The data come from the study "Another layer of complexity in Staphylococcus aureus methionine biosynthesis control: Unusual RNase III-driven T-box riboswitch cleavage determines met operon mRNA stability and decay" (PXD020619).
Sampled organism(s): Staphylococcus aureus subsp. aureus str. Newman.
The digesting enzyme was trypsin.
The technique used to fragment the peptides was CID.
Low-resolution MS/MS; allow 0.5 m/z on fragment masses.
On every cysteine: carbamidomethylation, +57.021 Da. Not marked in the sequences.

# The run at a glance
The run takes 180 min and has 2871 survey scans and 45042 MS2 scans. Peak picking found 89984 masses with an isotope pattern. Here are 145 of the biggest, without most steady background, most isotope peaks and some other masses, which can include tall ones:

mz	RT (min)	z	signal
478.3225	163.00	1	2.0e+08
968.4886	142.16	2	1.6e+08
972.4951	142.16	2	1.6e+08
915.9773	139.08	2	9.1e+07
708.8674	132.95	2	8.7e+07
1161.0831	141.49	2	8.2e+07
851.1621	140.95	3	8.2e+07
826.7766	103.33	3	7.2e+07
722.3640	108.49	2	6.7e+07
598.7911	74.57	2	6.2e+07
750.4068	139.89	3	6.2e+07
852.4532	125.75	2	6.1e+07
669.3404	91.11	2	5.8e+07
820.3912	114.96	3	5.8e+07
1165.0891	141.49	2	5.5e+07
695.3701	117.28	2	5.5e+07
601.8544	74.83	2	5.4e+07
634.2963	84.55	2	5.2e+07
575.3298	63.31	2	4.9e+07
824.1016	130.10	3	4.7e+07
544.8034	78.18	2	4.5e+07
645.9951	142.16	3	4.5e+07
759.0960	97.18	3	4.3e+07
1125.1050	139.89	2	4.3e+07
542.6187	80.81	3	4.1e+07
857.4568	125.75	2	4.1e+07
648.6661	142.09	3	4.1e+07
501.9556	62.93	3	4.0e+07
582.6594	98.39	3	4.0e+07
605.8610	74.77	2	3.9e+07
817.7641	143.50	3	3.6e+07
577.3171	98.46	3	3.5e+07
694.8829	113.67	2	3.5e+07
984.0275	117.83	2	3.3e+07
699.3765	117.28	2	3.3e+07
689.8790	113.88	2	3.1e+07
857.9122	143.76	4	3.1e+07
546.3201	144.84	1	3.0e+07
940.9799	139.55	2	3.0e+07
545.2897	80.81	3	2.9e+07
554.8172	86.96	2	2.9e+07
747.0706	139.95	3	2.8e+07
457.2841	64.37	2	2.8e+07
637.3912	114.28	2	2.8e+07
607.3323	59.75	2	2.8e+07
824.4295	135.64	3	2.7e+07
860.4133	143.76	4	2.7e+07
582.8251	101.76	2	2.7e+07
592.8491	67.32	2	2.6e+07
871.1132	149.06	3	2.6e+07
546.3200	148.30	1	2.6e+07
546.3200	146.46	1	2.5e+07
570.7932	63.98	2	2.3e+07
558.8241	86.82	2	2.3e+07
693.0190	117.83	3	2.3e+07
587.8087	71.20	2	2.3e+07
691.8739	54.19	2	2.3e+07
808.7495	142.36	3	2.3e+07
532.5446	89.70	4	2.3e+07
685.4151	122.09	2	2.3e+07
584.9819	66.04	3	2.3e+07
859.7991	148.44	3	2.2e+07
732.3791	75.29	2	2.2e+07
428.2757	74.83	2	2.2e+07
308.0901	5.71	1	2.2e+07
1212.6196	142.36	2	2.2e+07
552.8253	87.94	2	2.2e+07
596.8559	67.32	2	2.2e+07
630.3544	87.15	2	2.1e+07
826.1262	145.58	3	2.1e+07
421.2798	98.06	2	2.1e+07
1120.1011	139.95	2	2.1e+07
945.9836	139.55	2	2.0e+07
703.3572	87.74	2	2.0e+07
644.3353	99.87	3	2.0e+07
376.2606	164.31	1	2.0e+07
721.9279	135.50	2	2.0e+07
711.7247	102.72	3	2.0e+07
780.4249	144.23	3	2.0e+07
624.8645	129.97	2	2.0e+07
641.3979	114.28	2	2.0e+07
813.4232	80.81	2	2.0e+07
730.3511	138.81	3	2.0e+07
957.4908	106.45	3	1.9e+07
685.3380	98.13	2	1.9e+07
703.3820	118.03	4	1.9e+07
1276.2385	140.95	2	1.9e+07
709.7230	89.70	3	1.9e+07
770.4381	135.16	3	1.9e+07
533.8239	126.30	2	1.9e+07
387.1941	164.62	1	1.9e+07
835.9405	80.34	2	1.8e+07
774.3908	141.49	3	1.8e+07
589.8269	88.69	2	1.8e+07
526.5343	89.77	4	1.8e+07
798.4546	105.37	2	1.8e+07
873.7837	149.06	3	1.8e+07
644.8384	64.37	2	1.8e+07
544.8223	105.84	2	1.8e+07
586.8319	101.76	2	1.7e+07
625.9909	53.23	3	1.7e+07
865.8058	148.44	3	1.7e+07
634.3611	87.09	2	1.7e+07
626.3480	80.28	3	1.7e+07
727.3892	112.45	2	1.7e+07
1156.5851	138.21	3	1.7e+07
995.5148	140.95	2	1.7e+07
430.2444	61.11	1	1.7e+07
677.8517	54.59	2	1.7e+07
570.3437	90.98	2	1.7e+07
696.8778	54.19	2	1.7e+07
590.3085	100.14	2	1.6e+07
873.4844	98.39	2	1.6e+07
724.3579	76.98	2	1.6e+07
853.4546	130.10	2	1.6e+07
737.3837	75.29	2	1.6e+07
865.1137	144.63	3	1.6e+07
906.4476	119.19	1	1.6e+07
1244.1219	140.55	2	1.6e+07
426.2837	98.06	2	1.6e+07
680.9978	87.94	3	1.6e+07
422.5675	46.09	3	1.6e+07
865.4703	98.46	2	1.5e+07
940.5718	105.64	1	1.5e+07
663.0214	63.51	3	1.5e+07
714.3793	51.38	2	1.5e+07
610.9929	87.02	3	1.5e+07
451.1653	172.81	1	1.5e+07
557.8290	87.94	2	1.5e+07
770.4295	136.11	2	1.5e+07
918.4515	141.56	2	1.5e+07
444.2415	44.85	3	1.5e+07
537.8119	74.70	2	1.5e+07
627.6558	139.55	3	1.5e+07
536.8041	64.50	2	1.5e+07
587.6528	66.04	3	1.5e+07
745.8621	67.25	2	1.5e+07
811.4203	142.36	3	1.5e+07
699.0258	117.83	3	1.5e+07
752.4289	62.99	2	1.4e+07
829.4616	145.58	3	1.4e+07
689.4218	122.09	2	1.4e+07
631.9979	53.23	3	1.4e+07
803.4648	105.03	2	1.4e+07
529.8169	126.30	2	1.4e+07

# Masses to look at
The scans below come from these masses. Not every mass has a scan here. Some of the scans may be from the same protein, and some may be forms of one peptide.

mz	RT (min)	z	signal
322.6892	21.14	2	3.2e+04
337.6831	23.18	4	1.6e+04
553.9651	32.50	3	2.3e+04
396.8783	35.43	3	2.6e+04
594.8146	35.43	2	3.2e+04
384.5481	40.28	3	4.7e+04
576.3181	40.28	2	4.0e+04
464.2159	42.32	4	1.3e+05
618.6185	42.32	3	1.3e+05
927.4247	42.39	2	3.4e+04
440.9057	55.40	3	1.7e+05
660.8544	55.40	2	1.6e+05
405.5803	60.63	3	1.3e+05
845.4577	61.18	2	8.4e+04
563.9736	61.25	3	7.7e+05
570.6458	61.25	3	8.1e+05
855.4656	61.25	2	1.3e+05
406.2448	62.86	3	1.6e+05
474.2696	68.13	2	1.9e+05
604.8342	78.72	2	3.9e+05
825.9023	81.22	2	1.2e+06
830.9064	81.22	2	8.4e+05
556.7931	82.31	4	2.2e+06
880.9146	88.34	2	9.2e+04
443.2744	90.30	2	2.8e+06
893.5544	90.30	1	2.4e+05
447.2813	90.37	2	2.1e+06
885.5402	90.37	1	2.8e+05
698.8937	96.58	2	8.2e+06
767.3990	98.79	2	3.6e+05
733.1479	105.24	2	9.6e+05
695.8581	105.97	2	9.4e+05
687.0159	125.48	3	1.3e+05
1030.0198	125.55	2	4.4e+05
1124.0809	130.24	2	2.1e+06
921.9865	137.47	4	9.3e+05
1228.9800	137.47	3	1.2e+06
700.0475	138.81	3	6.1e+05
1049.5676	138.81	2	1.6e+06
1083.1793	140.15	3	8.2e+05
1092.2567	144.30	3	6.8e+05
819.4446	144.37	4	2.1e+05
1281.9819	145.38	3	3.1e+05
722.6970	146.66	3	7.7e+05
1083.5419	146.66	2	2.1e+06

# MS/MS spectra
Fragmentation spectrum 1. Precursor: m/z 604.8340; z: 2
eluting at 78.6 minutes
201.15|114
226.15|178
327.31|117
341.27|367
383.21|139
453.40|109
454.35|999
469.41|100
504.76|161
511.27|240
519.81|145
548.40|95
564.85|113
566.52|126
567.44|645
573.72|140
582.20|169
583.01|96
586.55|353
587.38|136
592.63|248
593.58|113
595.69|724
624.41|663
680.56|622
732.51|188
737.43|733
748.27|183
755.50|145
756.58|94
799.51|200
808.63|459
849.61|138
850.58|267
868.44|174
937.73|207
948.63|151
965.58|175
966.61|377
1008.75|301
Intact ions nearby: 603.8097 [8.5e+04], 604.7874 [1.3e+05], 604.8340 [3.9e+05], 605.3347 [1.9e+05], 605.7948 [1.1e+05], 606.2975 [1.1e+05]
Ranked matches:
  EAAEQLILDAK[Label:13C(6)15N(2)] - high, 99%
Explained peaks: 201.15 (b2), 226.15 (y2), 341.27 (y3), 383.21 (b4-H2O), 454.35 (y4), 469.41 (y8++), 511.27 (b5-H2O), 567.44 (y5), 595.69 (p-H2O++), 624.41 (b6-H2O), 680.56 (y6), 737.43 (b7-H2O), 755.50 (b7), 808.63 (y7), 850.58 (b8-H2O), 868.44 (b8), 937.73 (y8), 965.58 (b9-H2O), 1008.75 (y9)

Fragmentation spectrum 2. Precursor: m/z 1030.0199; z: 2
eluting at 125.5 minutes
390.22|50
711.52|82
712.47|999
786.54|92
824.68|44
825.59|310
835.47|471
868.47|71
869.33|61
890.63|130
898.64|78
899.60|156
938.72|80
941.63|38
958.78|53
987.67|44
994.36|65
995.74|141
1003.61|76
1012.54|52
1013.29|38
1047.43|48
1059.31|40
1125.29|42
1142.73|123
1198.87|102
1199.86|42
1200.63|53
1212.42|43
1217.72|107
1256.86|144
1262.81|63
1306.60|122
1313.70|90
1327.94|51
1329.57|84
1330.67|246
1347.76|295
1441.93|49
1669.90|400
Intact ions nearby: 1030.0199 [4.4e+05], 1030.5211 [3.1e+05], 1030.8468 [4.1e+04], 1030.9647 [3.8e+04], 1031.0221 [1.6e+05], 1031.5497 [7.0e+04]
Ranked matches:
  NFQPMNANFGLLPSLETR[Label:13C(6)15N(4)] - high, 99%
Explained peaks: 390.22 (b3), 712.47 (y6), 786.54 (b7-NH3), 825.59 (y7), 835.47 (y15++), 890.63 (y16-H2O++), 899.60 (y16++ or b8-H2O), 938.72 (y8), 995.74 (y9), 1047.43 (b9-NH3), 1142.73 (y10), 1217.72 (b11-NH3), 1256.86 (y11), 1327.94 (y12), 1330.67 (b12-NH3), 1347.76 (b12), 1441.93 (y13), 1669.90 (y15)

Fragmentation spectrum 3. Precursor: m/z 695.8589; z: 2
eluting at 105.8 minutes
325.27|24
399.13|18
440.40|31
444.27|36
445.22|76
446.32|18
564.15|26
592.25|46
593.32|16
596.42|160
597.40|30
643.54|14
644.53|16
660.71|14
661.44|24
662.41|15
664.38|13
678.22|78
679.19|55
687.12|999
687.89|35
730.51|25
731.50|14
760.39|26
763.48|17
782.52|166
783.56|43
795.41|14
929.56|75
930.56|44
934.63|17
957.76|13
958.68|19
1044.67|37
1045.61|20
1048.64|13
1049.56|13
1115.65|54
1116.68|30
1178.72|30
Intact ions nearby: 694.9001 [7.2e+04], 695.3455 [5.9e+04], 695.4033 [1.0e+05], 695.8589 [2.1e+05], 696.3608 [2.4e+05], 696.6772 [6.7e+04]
Ranked matches:
  QFADFSVGVDGLK[Label:13C(6)15N(2)] - high, 99%
Explained peaks: 325.27 (y3), 440.40 (y4), 444.27 (b4-H2O), 445.22 (b4-NH3), 446.32 (b4-NH3 isotope), 592.25 (b5-NH3), 593.32 (b5-NH3 isotope), 596.42 (y6), 597.40 (y6 isotope), 678.22 (b6-H2O), 687.12 (p-H2O++), 782.52 (y8), 783.56 (y8 isotope), 795.41 (b7), 929.56 (y9), 930.56 (y9 isotope), 1044.67 (y10), 1045.61 (y10 isotope), 1115.65 (y11), 1116.68 (y11 isotope)

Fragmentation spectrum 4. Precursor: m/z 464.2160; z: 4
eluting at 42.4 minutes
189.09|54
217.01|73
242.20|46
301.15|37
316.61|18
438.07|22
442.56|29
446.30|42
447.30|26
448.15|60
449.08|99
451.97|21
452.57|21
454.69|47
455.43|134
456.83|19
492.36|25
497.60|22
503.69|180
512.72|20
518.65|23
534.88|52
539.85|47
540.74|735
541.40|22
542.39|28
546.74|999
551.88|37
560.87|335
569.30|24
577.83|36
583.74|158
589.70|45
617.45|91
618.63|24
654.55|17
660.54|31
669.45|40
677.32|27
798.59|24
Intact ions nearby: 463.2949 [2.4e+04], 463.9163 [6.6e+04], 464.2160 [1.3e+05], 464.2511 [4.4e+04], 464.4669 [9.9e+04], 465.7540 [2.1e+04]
Ranked matches:
  SEESNSHLGHVFNDGPK - high, 99%
Explained peaks: 189.09 (a2), 217.01 (b2), 301.15 (y3), 503.69 (y14+++), 539.85 (b10++), 540.74 (y15-H2O+++), 542.39 (y10++), 546.74 (y15+++), 583.74 (y16-H2O+++), 677.32 (y6)

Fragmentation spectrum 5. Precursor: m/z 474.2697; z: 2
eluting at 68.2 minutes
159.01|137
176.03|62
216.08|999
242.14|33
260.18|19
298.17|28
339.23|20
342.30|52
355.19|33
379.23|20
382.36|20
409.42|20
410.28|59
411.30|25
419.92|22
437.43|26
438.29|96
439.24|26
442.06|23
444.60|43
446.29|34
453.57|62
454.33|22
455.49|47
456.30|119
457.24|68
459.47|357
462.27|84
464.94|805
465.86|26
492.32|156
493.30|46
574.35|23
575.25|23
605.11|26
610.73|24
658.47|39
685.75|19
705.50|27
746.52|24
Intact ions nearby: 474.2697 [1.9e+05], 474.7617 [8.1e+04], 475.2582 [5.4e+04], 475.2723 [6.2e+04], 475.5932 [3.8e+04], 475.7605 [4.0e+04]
Ranked matches:
  ALGIHSPSR[Label:13C(6)15N(4)] - fairly high, 95%
Explained peaks: 242.14 (b3), 355.19 (b4), 438.29 (y4-H2O), 456.30 (y4), 464.94 (p-H2O++), 492.32 (b5), 493.30 (b5 isotope), 658.47 (b7-H2O)

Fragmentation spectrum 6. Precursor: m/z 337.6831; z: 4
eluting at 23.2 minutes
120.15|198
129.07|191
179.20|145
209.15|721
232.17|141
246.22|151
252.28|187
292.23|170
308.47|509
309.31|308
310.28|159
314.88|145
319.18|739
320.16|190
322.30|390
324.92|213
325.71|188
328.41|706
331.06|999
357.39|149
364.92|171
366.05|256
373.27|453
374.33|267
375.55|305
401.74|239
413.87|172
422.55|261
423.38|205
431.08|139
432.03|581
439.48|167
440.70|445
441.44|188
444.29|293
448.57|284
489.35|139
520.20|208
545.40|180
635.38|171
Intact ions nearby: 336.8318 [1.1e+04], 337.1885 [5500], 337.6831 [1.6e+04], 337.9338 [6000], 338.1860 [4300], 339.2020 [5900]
Ranked matches: unassigned

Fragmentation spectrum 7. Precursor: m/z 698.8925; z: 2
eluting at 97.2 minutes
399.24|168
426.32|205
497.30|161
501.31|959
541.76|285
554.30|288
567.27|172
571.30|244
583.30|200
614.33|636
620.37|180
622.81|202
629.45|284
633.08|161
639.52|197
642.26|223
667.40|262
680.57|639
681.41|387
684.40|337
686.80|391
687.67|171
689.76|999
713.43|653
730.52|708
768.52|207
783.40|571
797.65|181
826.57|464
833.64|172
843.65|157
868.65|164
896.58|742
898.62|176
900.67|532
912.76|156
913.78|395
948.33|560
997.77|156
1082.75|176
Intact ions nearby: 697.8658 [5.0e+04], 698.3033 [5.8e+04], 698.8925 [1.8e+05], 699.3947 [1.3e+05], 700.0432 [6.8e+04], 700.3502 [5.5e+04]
Ranked matches: none found

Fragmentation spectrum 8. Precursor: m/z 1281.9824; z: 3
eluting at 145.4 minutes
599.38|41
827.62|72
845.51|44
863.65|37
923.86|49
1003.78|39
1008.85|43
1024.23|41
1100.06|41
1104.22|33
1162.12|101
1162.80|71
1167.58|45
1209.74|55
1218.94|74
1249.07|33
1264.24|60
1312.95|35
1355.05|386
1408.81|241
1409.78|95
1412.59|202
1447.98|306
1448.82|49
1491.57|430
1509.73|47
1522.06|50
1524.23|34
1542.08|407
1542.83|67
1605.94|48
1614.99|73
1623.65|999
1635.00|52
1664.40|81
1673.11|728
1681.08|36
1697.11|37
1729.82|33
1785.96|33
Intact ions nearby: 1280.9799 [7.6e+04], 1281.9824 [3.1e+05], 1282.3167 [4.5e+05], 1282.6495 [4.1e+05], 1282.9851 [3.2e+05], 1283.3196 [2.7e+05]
Ranked matches:
  TGDLIVYTSADPVLQIAAHEDIIPLEELYDICEK - fairly high, 90%
Explained peaks: 599.38 (b6), 827.62 (y6), 845.51 (b8-H2O), 863.65 (b8), 1003.78 (b10-H2O), 1008.85 (y16++), 1162.12 (b22++), 1218.94 (b23++), 1355.05 (y23++), 1408.81 (y11), 1409.78 (y11 isotope), 1412.59 (y24++), 1447.98 (y25++), 1491.57 (y26++), 1509.73 (b28++), 1522.06 (y12), 1542.08 (y27++), 1623.65 (y28++), 1635.00 (y13), 1673.11 (y29++), 1729.82 (y30++), 1785.96 (y31++)

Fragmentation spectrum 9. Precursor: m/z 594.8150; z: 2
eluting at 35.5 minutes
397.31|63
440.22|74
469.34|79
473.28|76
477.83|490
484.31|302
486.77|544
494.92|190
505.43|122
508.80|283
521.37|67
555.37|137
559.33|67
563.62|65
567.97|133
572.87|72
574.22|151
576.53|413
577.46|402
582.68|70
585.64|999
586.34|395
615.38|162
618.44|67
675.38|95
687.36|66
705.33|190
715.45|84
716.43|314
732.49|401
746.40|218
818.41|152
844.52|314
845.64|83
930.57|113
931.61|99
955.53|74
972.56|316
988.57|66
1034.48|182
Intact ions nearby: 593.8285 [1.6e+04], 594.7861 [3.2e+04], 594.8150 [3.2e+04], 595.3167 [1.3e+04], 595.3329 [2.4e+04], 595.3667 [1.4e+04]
Ranked matches:
  GDGNINLNVHK[Label:13C(6)15N(2)] - high, 99%
Explained peaks: 440.22 (b5-NH3), 505.43 (y4), 508.80 (y9++ or b10-H2O++), 585.64 (p-H2O++), 618.44 (y5), 715.45 (y6-NH3), 732.49 (y6), 1034.48 (b10)

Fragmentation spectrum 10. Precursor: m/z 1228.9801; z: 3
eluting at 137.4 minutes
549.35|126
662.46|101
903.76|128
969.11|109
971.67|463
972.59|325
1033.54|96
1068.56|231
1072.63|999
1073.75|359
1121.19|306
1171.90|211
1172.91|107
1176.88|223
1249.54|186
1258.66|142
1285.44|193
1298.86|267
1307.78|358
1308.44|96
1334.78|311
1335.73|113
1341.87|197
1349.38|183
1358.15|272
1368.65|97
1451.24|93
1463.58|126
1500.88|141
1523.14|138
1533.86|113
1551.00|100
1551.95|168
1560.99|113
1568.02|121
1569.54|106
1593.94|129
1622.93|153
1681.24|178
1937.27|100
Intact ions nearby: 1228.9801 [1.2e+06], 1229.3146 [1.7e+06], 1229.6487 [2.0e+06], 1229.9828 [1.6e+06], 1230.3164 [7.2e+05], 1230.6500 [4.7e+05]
Ranked matches:
  IVLPEGEDERVLTAATQLQATDYVTPIVLGDETK - fairly high, 90%
Explained peaks: 549.35 (y5), 662.46 (y6), 971.67 (y9), 972.59 (y9 isotope), 1068.56 (b20++), 1072.63 (y10), 1073.75 (y10 isotope), 1171.90 (y11), 1172.91 (y11 isotope), 1334.78 (y12), 1335.73 (y12 isotope), 1358.15 (b25++), 1533.86 (y14-NH3), 1551.00 (y14), 1593.94 (b15), 1622.93 (y30-H2O++)

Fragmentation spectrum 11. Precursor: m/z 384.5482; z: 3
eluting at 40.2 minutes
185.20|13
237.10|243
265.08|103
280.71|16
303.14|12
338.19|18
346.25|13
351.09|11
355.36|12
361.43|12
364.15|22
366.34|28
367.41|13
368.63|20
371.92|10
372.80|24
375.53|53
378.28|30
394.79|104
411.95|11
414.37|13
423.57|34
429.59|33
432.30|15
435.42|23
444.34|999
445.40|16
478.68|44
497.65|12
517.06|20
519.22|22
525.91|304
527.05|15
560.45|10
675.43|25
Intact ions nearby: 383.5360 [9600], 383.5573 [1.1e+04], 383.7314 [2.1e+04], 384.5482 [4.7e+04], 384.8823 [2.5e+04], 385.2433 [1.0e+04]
Ranked matches:
  TYVLDKEGVK - high, 99%
Explained peaks: 237.10 (a2), 265.08 (b2), 364.15 (b3), 394.79 (y7++), 435.42 (y8-H2O++), 444.34 (y8++), 525.91 (y9++), 675.43 (y6)

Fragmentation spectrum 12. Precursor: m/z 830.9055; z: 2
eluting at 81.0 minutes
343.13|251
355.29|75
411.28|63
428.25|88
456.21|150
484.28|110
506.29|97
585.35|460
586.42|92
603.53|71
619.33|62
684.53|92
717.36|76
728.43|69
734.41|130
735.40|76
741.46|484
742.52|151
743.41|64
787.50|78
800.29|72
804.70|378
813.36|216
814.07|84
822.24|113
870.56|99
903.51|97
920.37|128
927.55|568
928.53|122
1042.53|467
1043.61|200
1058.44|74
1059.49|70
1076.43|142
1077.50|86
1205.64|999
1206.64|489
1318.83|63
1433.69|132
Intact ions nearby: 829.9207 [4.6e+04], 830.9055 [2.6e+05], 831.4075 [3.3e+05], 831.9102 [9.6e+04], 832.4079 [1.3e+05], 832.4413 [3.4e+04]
Ranked matches:
  INDIYDGEGVTEAVR[Label:13C(6)15N(4)] - high, 99%
Explained peaks: 343.13 (b3), 355.29 (y3), 428.25 (a4), 456.21 (b4), 484.28 (y4), 585.35 (y5), 586.42 (y5 isotope), 603.53 (y11++), 619.33 (b5), 684.53 (y6), 717.36 (b6-NH3), 734.41 (b6), 735.40 (b6 isotope), 741.46 (y7), 742.52 (y7 isotope), 822.24 (p-H2O++), 870.56 (y8), 920.37 (b8), 927.55 (y9), 928.53 (y9 isotope), 1042.53 (y10), 1043.61 (y10 isotope), 1058.44 (b10-H2O), 1076.43 (b10), 1077.50 (b10 isotope), 1205.64 (y11), 1206.64 (y11 isotope), 1318.83 (y12), 1433.69 (y13)

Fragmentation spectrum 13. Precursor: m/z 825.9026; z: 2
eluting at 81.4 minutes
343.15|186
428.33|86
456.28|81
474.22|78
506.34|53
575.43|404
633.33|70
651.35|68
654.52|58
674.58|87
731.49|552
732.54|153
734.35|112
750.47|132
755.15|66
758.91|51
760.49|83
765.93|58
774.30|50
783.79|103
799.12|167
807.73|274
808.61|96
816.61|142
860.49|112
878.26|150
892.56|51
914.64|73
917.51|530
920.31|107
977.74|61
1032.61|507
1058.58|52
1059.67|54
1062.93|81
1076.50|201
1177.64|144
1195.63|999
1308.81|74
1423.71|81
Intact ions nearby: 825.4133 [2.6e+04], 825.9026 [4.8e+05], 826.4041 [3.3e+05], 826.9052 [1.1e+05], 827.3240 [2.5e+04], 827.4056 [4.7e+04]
Relative to scan 12, this peptide measures about 10.01 Da lighter. Shared peaks include scan 12's b3, b4, b6, b8 and b10. Shifted by that mass: scan 12's y4 to 474.22, y5 to 575.43, y6 to 674.58, y7 to 731.49, y8 to 860.49.
Ranked matches:
  INDIYDGEGVTEAVR - high, 99%
Explained peaks: 343.15 (b3), 428.33 (a4), 456.28 (b4), 474.22 (y4), 575.43 (y5), 674.58 (y6), 731.49 (y7), 732.54 (y7 isotope), 734.35 (b6), 760.49 (y14-H2O++), 774.30 (b7-NH3), 860.49 (y8), 892.56 (a8), 917.51 (y9), 920.31 (b8), 1032.61 (y10), 1058.58 (b10-H2O), 1076.50 (b10), 1177.64 (b11), 1195.63 (y11), 1308.81 (y12), 1423.71 (y13)

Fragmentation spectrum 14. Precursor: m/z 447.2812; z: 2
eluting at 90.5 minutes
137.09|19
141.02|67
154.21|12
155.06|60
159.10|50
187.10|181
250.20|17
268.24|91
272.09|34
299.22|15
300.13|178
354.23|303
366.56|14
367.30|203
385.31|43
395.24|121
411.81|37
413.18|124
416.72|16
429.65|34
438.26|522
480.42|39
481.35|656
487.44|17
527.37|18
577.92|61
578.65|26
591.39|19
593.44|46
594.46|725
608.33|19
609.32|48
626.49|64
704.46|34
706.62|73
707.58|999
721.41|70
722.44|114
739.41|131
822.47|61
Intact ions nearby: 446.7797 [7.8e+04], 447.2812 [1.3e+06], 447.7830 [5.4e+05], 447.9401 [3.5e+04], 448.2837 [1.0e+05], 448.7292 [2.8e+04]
Ranked matches:
  ADLLNVLK[Label:13C(6)15N(2)] - high, 99%
Explained peaks: 137.09 (y1-H2O), 155.06 (y1), 159.10 (a2), 187.10 (b2), 250.20 (y2-H2O), 268.24 (y2), 272.09 (a3), 300.13 (b3), 354.23 (y6++), 367.30 (y3), 385.31 (a4), 395.24 (b4-H2O), 411.81 (y7++), 413.18 (b4), 438.26 (p-H2O++), 481.35 (y4), 527.37 (b5), 594.46 (y5), 608.33 (b6-H2O), 609.32 (b6-NH3), 626.49 (b6), 707.58 (y6), 721.41 (b7-H2O), 722.44 (b7-NH3), 739.41 (b7), 822.47 (y7)

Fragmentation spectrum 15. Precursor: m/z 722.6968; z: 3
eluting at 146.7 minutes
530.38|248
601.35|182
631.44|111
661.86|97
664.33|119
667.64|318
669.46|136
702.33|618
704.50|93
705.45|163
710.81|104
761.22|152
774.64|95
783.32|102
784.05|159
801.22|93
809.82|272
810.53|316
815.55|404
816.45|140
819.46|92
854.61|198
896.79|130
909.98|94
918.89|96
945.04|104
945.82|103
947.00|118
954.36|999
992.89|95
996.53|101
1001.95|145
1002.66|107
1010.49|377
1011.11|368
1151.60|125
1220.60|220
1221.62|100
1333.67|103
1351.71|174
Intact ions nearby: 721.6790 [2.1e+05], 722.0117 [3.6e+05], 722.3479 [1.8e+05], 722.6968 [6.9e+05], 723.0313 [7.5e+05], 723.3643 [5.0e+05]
Ranked matches:
  GCSIEDVYNLSIITAAQALQ - fairly high, 90%
Explained peaks: 530.38 (y5), 601.35 (y6), 667.64 (b12-H2O++), 702.33 (y7), 774.64 (b14-H2O++), 783.32 (b14++), 815.55 (y8), 816.45 (y8 isotope), 854.61 (b16++), 945.04 (b18-H2O++), 954.36 (b18++), 1010.49 (b19++), 1151.60 (b10), 1220.60 (b11-H2O), 1221.62 (b11-H2O isotope), 1333.67 (b12-H2O), 1351.71 (b12)

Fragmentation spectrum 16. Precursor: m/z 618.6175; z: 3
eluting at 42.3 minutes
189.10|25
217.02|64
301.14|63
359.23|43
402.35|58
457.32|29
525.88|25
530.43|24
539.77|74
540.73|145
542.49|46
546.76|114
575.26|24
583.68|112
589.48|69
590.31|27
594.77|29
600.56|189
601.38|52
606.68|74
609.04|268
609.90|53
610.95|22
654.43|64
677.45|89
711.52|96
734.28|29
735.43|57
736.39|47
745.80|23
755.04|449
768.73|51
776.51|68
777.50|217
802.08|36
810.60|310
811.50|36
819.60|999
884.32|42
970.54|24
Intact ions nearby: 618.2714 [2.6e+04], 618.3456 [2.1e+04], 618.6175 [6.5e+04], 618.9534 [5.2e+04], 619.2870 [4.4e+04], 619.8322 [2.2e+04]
Same neutral mass as scan 4, at another charge and at about the same time. Shared peaks include that scan's b2, b10++, y3, y6, y10++ and y15+++.
Ranked matches:
  SEESNSHLGHVFNDGPK - high, 99%
Explained peaks: 189.10 (a2), 217.02 (b2), 301.14 (y3), 457.32 (y8++), 539.77 (b10++), 540.73 (y15-H2O+++), 542.49 (y10++), 546.76 (y15+++), 583.68 (y16-H2O+++), 677.45 (y6), 711.52 (y13++), 755.04 (y14++), 776.51 (y7), 777.50 (b14++), 810.60 (y15-H2O++), 819.60 (y15++), 884.32 (b8), 970.54 (y9)

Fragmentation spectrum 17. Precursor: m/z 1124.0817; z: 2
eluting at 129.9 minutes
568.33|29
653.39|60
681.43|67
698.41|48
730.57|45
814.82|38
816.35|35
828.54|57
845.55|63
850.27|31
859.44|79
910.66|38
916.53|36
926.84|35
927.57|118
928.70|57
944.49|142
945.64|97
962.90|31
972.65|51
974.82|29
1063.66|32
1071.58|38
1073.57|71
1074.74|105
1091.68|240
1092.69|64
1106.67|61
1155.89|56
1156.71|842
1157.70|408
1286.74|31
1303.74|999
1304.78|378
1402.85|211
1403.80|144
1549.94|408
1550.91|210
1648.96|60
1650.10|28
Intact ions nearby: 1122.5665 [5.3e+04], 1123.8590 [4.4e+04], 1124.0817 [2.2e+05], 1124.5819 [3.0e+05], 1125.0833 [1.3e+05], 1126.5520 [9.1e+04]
Ranked matches:
  LQGDANVFVFPSLEAGNIGYK[Label:13C(6)15N(2)] - medium, 75%
  IQGDANVFVFPSLEAGNIGYK[Label:13C(6)15N(2)] - very low, 15%
Leucine and isoleucine cannot be told apart here.
Explained peaks under the best match: 681.43 (b7-NH3), 698.41 (b7), 730.57 (y7), 828.54 (b8-NH3), 845.55 (b8), 859.44 (y8), 916.53 (a9), 927.57 (b9-NH3), 928.70 (b9-NH3 isotope), 944.49 (b9), 945.64 (b9 isotope), 972.65 (y9), 1063.66 (a10), 1073.57 (b10-H2O), 1074.74 (b10-NH3), 1091.68 (b10), 1092.69 (b10 isotope), 1156.71 (y11), 1157.70 (y11 isotope), 1286.74 (y12-NH3), 1303.74 (y12), 1304.78 (y12 isotope), 1402.85 (y13), 1403.80 (y13 isotope), 1549.94 (y14), 1550.91 (y14 isotope), 1648.96 (y15), 1650.10 (y15 isotope)

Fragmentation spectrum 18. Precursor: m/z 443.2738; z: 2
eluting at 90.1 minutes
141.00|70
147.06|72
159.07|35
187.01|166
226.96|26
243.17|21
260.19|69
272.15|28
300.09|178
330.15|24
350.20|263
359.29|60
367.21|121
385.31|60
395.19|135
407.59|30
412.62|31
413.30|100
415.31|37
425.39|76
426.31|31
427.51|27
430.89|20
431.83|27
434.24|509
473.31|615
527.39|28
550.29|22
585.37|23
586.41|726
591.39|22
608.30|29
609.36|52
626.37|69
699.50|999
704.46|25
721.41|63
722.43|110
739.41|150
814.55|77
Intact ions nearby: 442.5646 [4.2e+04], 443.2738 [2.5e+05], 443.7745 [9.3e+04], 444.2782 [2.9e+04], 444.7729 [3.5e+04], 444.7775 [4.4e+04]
Against scan 14, the neutral mass is about 8.01 Da lighter. Recurring here: scan 14's b2, b3, b4, b5, b6 and b7. Shifted by that mass: that scan's y1 to 147.06, y2 to 260.19, y3 to 359.29, y4 to 473.31, y5 to 586.41.
Ranked matches:
  ADLLNVLK - high, 99%
Explained peaks: 147.06 (y1), 159.07 (a2), 187.01 (b2), 243.17 (y2-NH3), 260.19 (y2), 272.15 (a3), 300.09 (b3), 350.20 (y6++), 359.29 (y3), 385.31 (a4), 395.19 (b4-H2O), 413.30 (b4), 434.24 (p-H2O++), 473.31 (y4), 527.39 (b5), 586.41 (y5), 608.30 (b6-H2O), 609.36 (b6-NH3), 626.37 (b6), 699.50 (y6), 721.41 (b7-H2O), 722.43 (b7-NH3), 739.41 (b7), 814.55 (y7)

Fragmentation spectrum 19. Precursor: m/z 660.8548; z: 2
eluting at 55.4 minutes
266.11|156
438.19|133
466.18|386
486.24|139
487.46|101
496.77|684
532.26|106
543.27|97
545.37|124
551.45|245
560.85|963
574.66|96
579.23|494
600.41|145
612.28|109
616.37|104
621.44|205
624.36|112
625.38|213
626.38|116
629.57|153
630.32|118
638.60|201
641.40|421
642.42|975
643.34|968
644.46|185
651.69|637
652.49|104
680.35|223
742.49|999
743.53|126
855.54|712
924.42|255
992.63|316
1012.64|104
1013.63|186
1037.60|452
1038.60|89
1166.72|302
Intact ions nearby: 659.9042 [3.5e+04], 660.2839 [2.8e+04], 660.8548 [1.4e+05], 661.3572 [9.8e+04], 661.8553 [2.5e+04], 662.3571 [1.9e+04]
Ranked matches:
  AEGAHITPFIEK[Label:13C(6)15N(2)] - high, 99%
Explained peaks: 266.11 (y2-H2O), 438.19 (a5), 466.18 (b5), 496.77 (y8++), 532.26 (y9++), 560.85 (y10++), 579.23 (b6), 616.37 (y11-H2O++), 624.36 (y5-NH3), 625.38 (y11++), 641.40 (y5), 651.69 (p-H2O++), 680.35 (b7), 742.49 (y6), 743.53 (y6 isotope), 855.54 (y7), 924.42 (b9), 992.63 (y8), 1037.60 (b10), 1038.60 (b10 isotope), 1166.72 (b11)

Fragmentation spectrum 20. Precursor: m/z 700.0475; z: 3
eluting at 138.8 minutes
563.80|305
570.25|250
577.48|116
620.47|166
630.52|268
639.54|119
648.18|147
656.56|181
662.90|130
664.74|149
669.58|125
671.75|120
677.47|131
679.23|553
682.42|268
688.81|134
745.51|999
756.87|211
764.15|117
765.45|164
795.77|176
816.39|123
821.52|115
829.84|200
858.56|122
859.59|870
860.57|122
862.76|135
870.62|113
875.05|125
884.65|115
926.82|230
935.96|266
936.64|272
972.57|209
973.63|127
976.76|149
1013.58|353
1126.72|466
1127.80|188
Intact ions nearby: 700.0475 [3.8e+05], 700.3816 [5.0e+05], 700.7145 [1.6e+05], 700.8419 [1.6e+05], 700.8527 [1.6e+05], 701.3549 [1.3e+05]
Ranked matches:
  LDLDISNIELINPATSELK - high, 99%
Explained peaks: 563.80 (b10++), 570.25 (b5), 577.48 (y5), 620.47 (b11++), 664.74 (y12++), 677.47 (b12++), 745.51 (y7), 821.52 (y15++), 859.59 (y8), 860.57 (y8 isotope), 884.65 (b8), 935.96 (y17++), 972.57 (y9), 973.63 (y9 isotope), 976.76 (b18++), 1013.58 (b9), 1126.72 (b10), 1127.80 (b10 isotope)

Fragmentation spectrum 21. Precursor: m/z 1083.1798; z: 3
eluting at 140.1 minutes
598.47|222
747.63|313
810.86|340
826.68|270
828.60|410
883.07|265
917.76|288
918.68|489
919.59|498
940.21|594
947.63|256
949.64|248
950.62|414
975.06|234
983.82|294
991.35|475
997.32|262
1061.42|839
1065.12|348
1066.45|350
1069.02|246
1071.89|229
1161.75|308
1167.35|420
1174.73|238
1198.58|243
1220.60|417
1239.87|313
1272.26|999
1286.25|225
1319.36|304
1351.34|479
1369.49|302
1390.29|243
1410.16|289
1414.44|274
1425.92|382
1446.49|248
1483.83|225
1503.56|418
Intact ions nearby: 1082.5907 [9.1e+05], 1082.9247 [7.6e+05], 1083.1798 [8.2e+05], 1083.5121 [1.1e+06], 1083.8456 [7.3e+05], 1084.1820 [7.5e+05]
Ranked matches:
  GDEQYIFGDCAINPELDSQGLAEIAVESAK[Label:13C(6)15N(2)] - very low, 30%
Explained peaks: 883.07 (y17++), 940.21 (y18++), 1369.49 (b12), 1410.16 (y26++), 1425.92 (y14), 1483.83 (b13)

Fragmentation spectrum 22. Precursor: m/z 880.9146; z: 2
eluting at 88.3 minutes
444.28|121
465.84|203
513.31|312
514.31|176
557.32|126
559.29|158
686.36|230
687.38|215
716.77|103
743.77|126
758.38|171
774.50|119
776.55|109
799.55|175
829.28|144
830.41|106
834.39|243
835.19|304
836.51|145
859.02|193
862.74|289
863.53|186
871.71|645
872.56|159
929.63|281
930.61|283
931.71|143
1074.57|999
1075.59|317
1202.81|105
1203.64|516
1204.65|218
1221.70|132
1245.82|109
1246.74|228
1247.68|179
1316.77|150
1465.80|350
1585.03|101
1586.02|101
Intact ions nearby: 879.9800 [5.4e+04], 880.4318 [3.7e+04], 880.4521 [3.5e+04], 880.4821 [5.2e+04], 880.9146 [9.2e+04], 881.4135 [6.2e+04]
Ranked matches:
  FFNMM[Oxidation]NTTGVSVFNK[Label:13C(6)15N(2)] - low, 50%
Explained peaks: 758.38 (y7), 871.71 (p-H2O++), 1074.57 (y10), 1075.59 (y10 isotope), 1221.70 (y11), 1246.74 (b11), 1247.68 (b11 isotope)

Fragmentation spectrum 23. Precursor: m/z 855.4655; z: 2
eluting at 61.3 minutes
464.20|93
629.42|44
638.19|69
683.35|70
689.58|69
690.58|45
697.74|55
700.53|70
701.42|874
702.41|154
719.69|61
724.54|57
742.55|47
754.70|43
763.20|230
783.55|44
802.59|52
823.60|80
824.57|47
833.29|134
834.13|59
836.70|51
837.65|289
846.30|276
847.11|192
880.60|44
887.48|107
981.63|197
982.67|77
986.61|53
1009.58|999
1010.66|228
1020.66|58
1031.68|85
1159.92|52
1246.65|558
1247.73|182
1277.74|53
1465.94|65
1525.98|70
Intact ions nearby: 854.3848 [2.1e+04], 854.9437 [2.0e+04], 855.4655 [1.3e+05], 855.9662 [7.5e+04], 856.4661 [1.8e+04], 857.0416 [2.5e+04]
Ranked matches:
  IIAR[Label:13C(6)15N(4)]PYVGEPGNFTR[Label:13C(6)15N(4)] - high, 99%
Explained peaks: 464.20 (b4), 683.35 (y6-H2O), 701.42 (y6), 702.41 (y6 isotope), 724.54 (b6), 742.55 (y13++), 823.60 (b7), 824.57 (b7 isotope), 846.30 (p-H2O++), 880.60 (b8), 887.48 (y8), 981.63 (a9), 986.61 (y9), 1009.58 (b9), 1010.66 (b9 isotope), 1246.65 (y11), 1247.73 (y11 isotope), 1277.74 (b12), 1465.94 (y13-H2O), 1525.98 (b14)

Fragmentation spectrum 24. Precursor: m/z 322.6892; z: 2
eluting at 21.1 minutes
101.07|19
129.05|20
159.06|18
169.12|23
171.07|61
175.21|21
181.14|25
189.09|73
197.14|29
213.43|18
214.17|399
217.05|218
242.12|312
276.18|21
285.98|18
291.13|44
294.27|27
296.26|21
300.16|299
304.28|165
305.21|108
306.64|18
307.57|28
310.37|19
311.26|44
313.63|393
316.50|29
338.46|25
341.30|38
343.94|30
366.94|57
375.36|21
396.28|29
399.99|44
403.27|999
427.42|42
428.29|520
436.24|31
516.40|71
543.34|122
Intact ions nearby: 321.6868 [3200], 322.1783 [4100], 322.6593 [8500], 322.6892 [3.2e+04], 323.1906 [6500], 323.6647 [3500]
Ranked matches: unidentified

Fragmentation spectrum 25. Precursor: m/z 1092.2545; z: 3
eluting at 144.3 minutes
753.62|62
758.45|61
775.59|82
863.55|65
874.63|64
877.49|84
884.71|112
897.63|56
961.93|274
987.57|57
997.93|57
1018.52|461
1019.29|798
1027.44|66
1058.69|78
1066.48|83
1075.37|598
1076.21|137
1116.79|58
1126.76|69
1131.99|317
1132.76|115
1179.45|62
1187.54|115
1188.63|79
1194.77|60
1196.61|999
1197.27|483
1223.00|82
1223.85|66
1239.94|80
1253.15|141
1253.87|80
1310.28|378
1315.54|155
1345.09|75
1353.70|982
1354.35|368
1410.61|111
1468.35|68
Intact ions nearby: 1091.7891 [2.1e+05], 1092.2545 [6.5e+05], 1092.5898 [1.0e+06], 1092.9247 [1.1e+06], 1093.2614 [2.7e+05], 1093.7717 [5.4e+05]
Compared with scan 20, the neutral mass is about 1176.62 Da heavier. Recurring here: scan 20's b8 and b10. Shifted by that mass, divided by the ion's charge: scan 20's y12++ to 1253.15 (y22++ here).
Ranked matches:
  LDLDISNIELINPATSELK[Label:13C(6)15N(2)]AELVQSFVER[Label:13C(6)15N(4)] - fairly high, 90%
Explained peaks: 753.62 (b7-H2O), 758.45 (y6-NH3), 775.59 (y6), 874.63 (y7), 877.49 (y15++), 884.71 (b8), 961.93 (y17++), 987.57 (y8), 1018.52 (y18++), 1066.48 (y19-H2O++), 1075.37 (y19++), 1116.79 (y9), 1126.76 (b10), 1131.99 (y20++), 1187.54 (y21-H2O++ or y10), 1196.61 (y21++), 1239.94 (b11), 1253.15 (y22++), 1353.70 (y24++ or b12)

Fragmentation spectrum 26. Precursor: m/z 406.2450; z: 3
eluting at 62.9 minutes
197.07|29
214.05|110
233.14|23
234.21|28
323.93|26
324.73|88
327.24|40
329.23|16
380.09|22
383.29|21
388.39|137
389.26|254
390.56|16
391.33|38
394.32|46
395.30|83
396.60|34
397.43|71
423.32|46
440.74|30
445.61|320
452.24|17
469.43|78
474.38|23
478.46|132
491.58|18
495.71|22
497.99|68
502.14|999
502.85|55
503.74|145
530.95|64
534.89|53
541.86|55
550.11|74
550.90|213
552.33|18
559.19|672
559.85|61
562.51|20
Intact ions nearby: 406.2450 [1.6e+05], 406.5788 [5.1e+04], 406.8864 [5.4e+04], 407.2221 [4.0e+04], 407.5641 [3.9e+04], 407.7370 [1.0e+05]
Ranked matches:
  VNLIEMR[Label:13C(6)15N(4)]PVK[Label:13C(6)15N(2)] - high, 99%
Explained peaks: 214.05 (b2), 324.73 (y5++), 327.24 (b3), 389.26 (y6++), 445.61 (y7++), 502.14 (y8++), 559.19 (y9++)

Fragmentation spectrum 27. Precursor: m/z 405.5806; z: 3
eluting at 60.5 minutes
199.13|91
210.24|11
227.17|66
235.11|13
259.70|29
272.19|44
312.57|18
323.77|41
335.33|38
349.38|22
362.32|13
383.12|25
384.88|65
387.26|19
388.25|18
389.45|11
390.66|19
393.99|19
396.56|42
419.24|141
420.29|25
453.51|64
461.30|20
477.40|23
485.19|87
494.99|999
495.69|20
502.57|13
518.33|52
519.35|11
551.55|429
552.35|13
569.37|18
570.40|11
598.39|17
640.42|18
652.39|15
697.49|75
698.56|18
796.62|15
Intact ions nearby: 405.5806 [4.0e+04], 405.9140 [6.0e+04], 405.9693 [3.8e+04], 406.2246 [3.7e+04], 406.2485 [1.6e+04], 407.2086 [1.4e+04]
Ranked matches:
  ILGKGEVVFPR - high, 99%
Explained peaks: 199.13 (a2), 227.17 (b2), 259.70 (y4++), 272.19 (y2), 349.38 (b7++), 419.24 (y3), 420.29 (y3 isotope), 494.99 (y9++), 518.33 (y4), 519.35 (y4 isotope), 551.55 (y10++), 598.39 (b6), 697.49 (b7), 698.56 (b7 isotope)

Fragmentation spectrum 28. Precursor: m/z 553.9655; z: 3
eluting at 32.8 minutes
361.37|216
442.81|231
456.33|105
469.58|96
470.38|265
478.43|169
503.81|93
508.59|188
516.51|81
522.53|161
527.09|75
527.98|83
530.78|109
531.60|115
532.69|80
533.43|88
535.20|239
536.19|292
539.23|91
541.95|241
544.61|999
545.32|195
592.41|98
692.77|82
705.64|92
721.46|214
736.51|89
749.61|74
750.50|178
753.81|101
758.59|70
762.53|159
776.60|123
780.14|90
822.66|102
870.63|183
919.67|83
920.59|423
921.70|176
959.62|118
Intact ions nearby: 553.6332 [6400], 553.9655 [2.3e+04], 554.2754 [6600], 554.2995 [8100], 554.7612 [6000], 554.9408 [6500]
Ranked matches:
  TSNR[Label:13C(6)15N(4)]HDYALK[Label:13C(6)15N(2)]PFGK[Label:13C(6)15N(2)] - high, 99%
Explained peaks: 361.37 (b6++), 442.81 (b7++), 456.33 (y4), 470.38 (y8++), 478.43 (b8++), 527.98 (y9++), 535.20 (b9++), 592.41 (y5), 705.64 (y6), 721.46 (b6), 736.51 (y12++), 753.81 (b13++), 758.59 (y7-H2O), 776.60 (y7), 780.14 (y13++)

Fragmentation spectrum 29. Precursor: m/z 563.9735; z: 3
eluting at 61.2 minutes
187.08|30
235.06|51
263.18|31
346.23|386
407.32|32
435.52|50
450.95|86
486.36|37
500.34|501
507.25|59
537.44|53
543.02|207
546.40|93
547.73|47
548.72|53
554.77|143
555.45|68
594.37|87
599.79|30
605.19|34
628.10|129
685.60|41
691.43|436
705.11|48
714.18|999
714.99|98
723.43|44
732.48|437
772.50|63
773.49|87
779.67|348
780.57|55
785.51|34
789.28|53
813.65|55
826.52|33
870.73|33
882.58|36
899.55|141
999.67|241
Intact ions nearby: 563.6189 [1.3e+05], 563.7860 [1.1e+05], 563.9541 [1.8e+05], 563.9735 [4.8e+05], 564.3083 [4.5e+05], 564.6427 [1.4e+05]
Ranked matches:
  IIARPYVGEPGNFTR - high, 99%
Explained peaks: 346.23 (y6++), 407.32 (b7++), 500.34 (b9++), 537.44 (y4), 594.37 (y5), 691.43 (y6), 723.43 (y13-H2O++), 732.48 (y13++), 789.28 (y14++), 813.65 (b7), 870.73 (b8), 999.67 (b9)

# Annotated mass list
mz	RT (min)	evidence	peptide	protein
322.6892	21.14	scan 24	no label	-
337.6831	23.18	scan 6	no label	-
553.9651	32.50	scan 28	TSNR[Label:13C(6)15N(4)]HDYALK[Label:13C(6)15N(2)]PFGK[Label:13C(6)15N(2)]	deoB
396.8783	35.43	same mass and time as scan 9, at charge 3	GDGNINLNVHK[Label:13C(6)15N(2)]	DUF5067 domain-containing protein (A0A0H3K6U8)
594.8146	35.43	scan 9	GDGNINLNVHK[Label:13C(6)15N(2)]	DUF5067 domain-containing protein (A0A0H3K6U8)
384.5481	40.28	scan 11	TYVLDKEGVK	glk
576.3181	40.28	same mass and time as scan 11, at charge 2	TYVLDKEGVK	glk
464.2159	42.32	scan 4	SEESNSHLGHVFNDGPK	msrB
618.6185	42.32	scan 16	SEESNSHLGHVFNDGPK	msrB
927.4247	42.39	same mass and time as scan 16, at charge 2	SEESNSHLGHVFNDGPK	msrB
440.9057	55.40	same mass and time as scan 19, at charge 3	AEGAHITPFIEK[Label:13C(6)15N(2)]	panB
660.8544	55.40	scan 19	AEGAHITPFIEK[Label:13C(6)15N(2)]	panB
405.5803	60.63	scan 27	ILGKGEVVFPR	trmFO
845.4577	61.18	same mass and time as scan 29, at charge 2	IIARPYVGEPGNFTR	deoB
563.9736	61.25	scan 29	IIARPYVGEPGNFTR	deoB
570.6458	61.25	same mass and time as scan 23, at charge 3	IIAR[Label:13C(6)15N(4)]PYVGEPGNFTR[Label:13C(6)15N(4)]	deoB
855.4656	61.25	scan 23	IIAR[Label:13C(6)15N(4)]PYVGEPGNFTR[Label:13C(6)15N(4)]	deoB
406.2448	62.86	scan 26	VNLIEMR[Label:13C(6)15N(4)]PVK[Label:13C(6)15N(2)]	trmFO
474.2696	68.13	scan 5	ALGIHSPSR[Label:13C(6)15N(4)]	Tape measure protein (A0AAP6TFF0)
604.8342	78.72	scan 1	EAAEQLILDAK[Label:13C(6)15N(2)]	panB
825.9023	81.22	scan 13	INDIYDGEGVTEAVR	deoB
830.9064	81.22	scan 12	INDIYDGEGVTEAVR[Label:13C(6)15N(4)]	deoB
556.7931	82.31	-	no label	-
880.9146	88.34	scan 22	FFNMM[Oxidation]NTTGVSVFNK[Label:13C(6)15N(2)] (only a guess)	Tape measure protein (A0AAP6TFF0), if the peptide is right
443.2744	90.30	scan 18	ADLLNVLK	pta
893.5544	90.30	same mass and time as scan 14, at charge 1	ADLLNVLK[Label:13C(6)15N(2)]	pta
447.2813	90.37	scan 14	ADLLNVLK[Label:13C(6)15N(2)]	pta
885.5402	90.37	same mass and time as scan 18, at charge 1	ADLLNVLK	pta
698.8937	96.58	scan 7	no label	-
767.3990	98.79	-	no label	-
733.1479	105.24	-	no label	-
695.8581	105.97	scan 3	QFADFSVGVDGLK[Label:13C(6)15N(2)]	panB
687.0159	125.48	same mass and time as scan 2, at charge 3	NFQPMNANFGLLPSLETR[Label:13C(6)15N(4)]	trmFO
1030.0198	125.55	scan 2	NFQPMNANFGLLPSLETR[Label:13C(6)15N(4)]	trmFO
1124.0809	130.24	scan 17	LQGDANVFVFPSLEAGNIGYK[Label:13C(6)15N(2)] (I or L uncertain)	pta
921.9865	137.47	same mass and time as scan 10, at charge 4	IVLPEGEDERVLTAATQLQATDYVTPIVLGDETK	pta
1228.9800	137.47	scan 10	IVLPEGEDERVLTAATQLQATDYVTPIVLGDETK	pta
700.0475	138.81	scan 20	LDLDISNIELINPATSELK	pta
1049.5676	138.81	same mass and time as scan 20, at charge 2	LDLDISNIELINPATSELK	pta
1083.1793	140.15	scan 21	GDEQYIFGDCAINPELDSQGLAEIAVESAK[Label:13C(6)15N(2)] (only a guess)	pta, if the peptide is right
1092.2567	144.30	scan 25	LDLDISNIELINPATSELK[Label:13C(6)15N(2)]AELVQSFVER[Label:13C(6)15N(4)]	pta
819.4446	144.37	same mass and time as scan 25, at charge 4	LDLDISNIELINPATSELK[Label:13C(6)15N(2)]AELVQSFVER[Label:13C(6)15N(4)]	pta
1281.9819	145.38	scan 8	TGDLIVYTSADPVLQIAAHEDIIPLEELYDICEK	deoB
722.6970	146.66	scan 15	GCSIEDVYNLSIITAAQALQ	pta
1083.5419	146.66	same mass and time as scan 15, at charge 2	GCSIEDVYNLSIITAAQALQ	pta

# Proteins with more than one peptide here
- Scans 1, 3 and 19: 3 peptides of 3-methyl-2-oxobutanoate hydroxymethyltransferase (panB, A6QK86). These scans cover residues 113-124, 156-166 and 230-242 of its 272 residues.
- Scans 2, 26 and 27: 3 peptides of Methylenetetrahydrofolate--tRNA-(uracil-5-)-methyltransferase TrmFO (trmFO, A6QGF1). These scans cover residues 28-37, 363-373 and 392-409 of its 435 residues.
- Scans 8, 12, 13, 23, 28 and 29: 4 peptides of Phosphopentomutase (deoB, A6QDC3). These scans cover residues 146-179, 194-222 and 241-255 of its 392 residues.
- Scans 10, 14, 15, 17, 18, 20 and 25: 6 peptides of Phosphate acetyltransferase (pta, P65862). These scans cover residues 2-9, 19-52, 60-88, 261-281 and 309-328 of its 328 residues. Scan 21 may belong here too.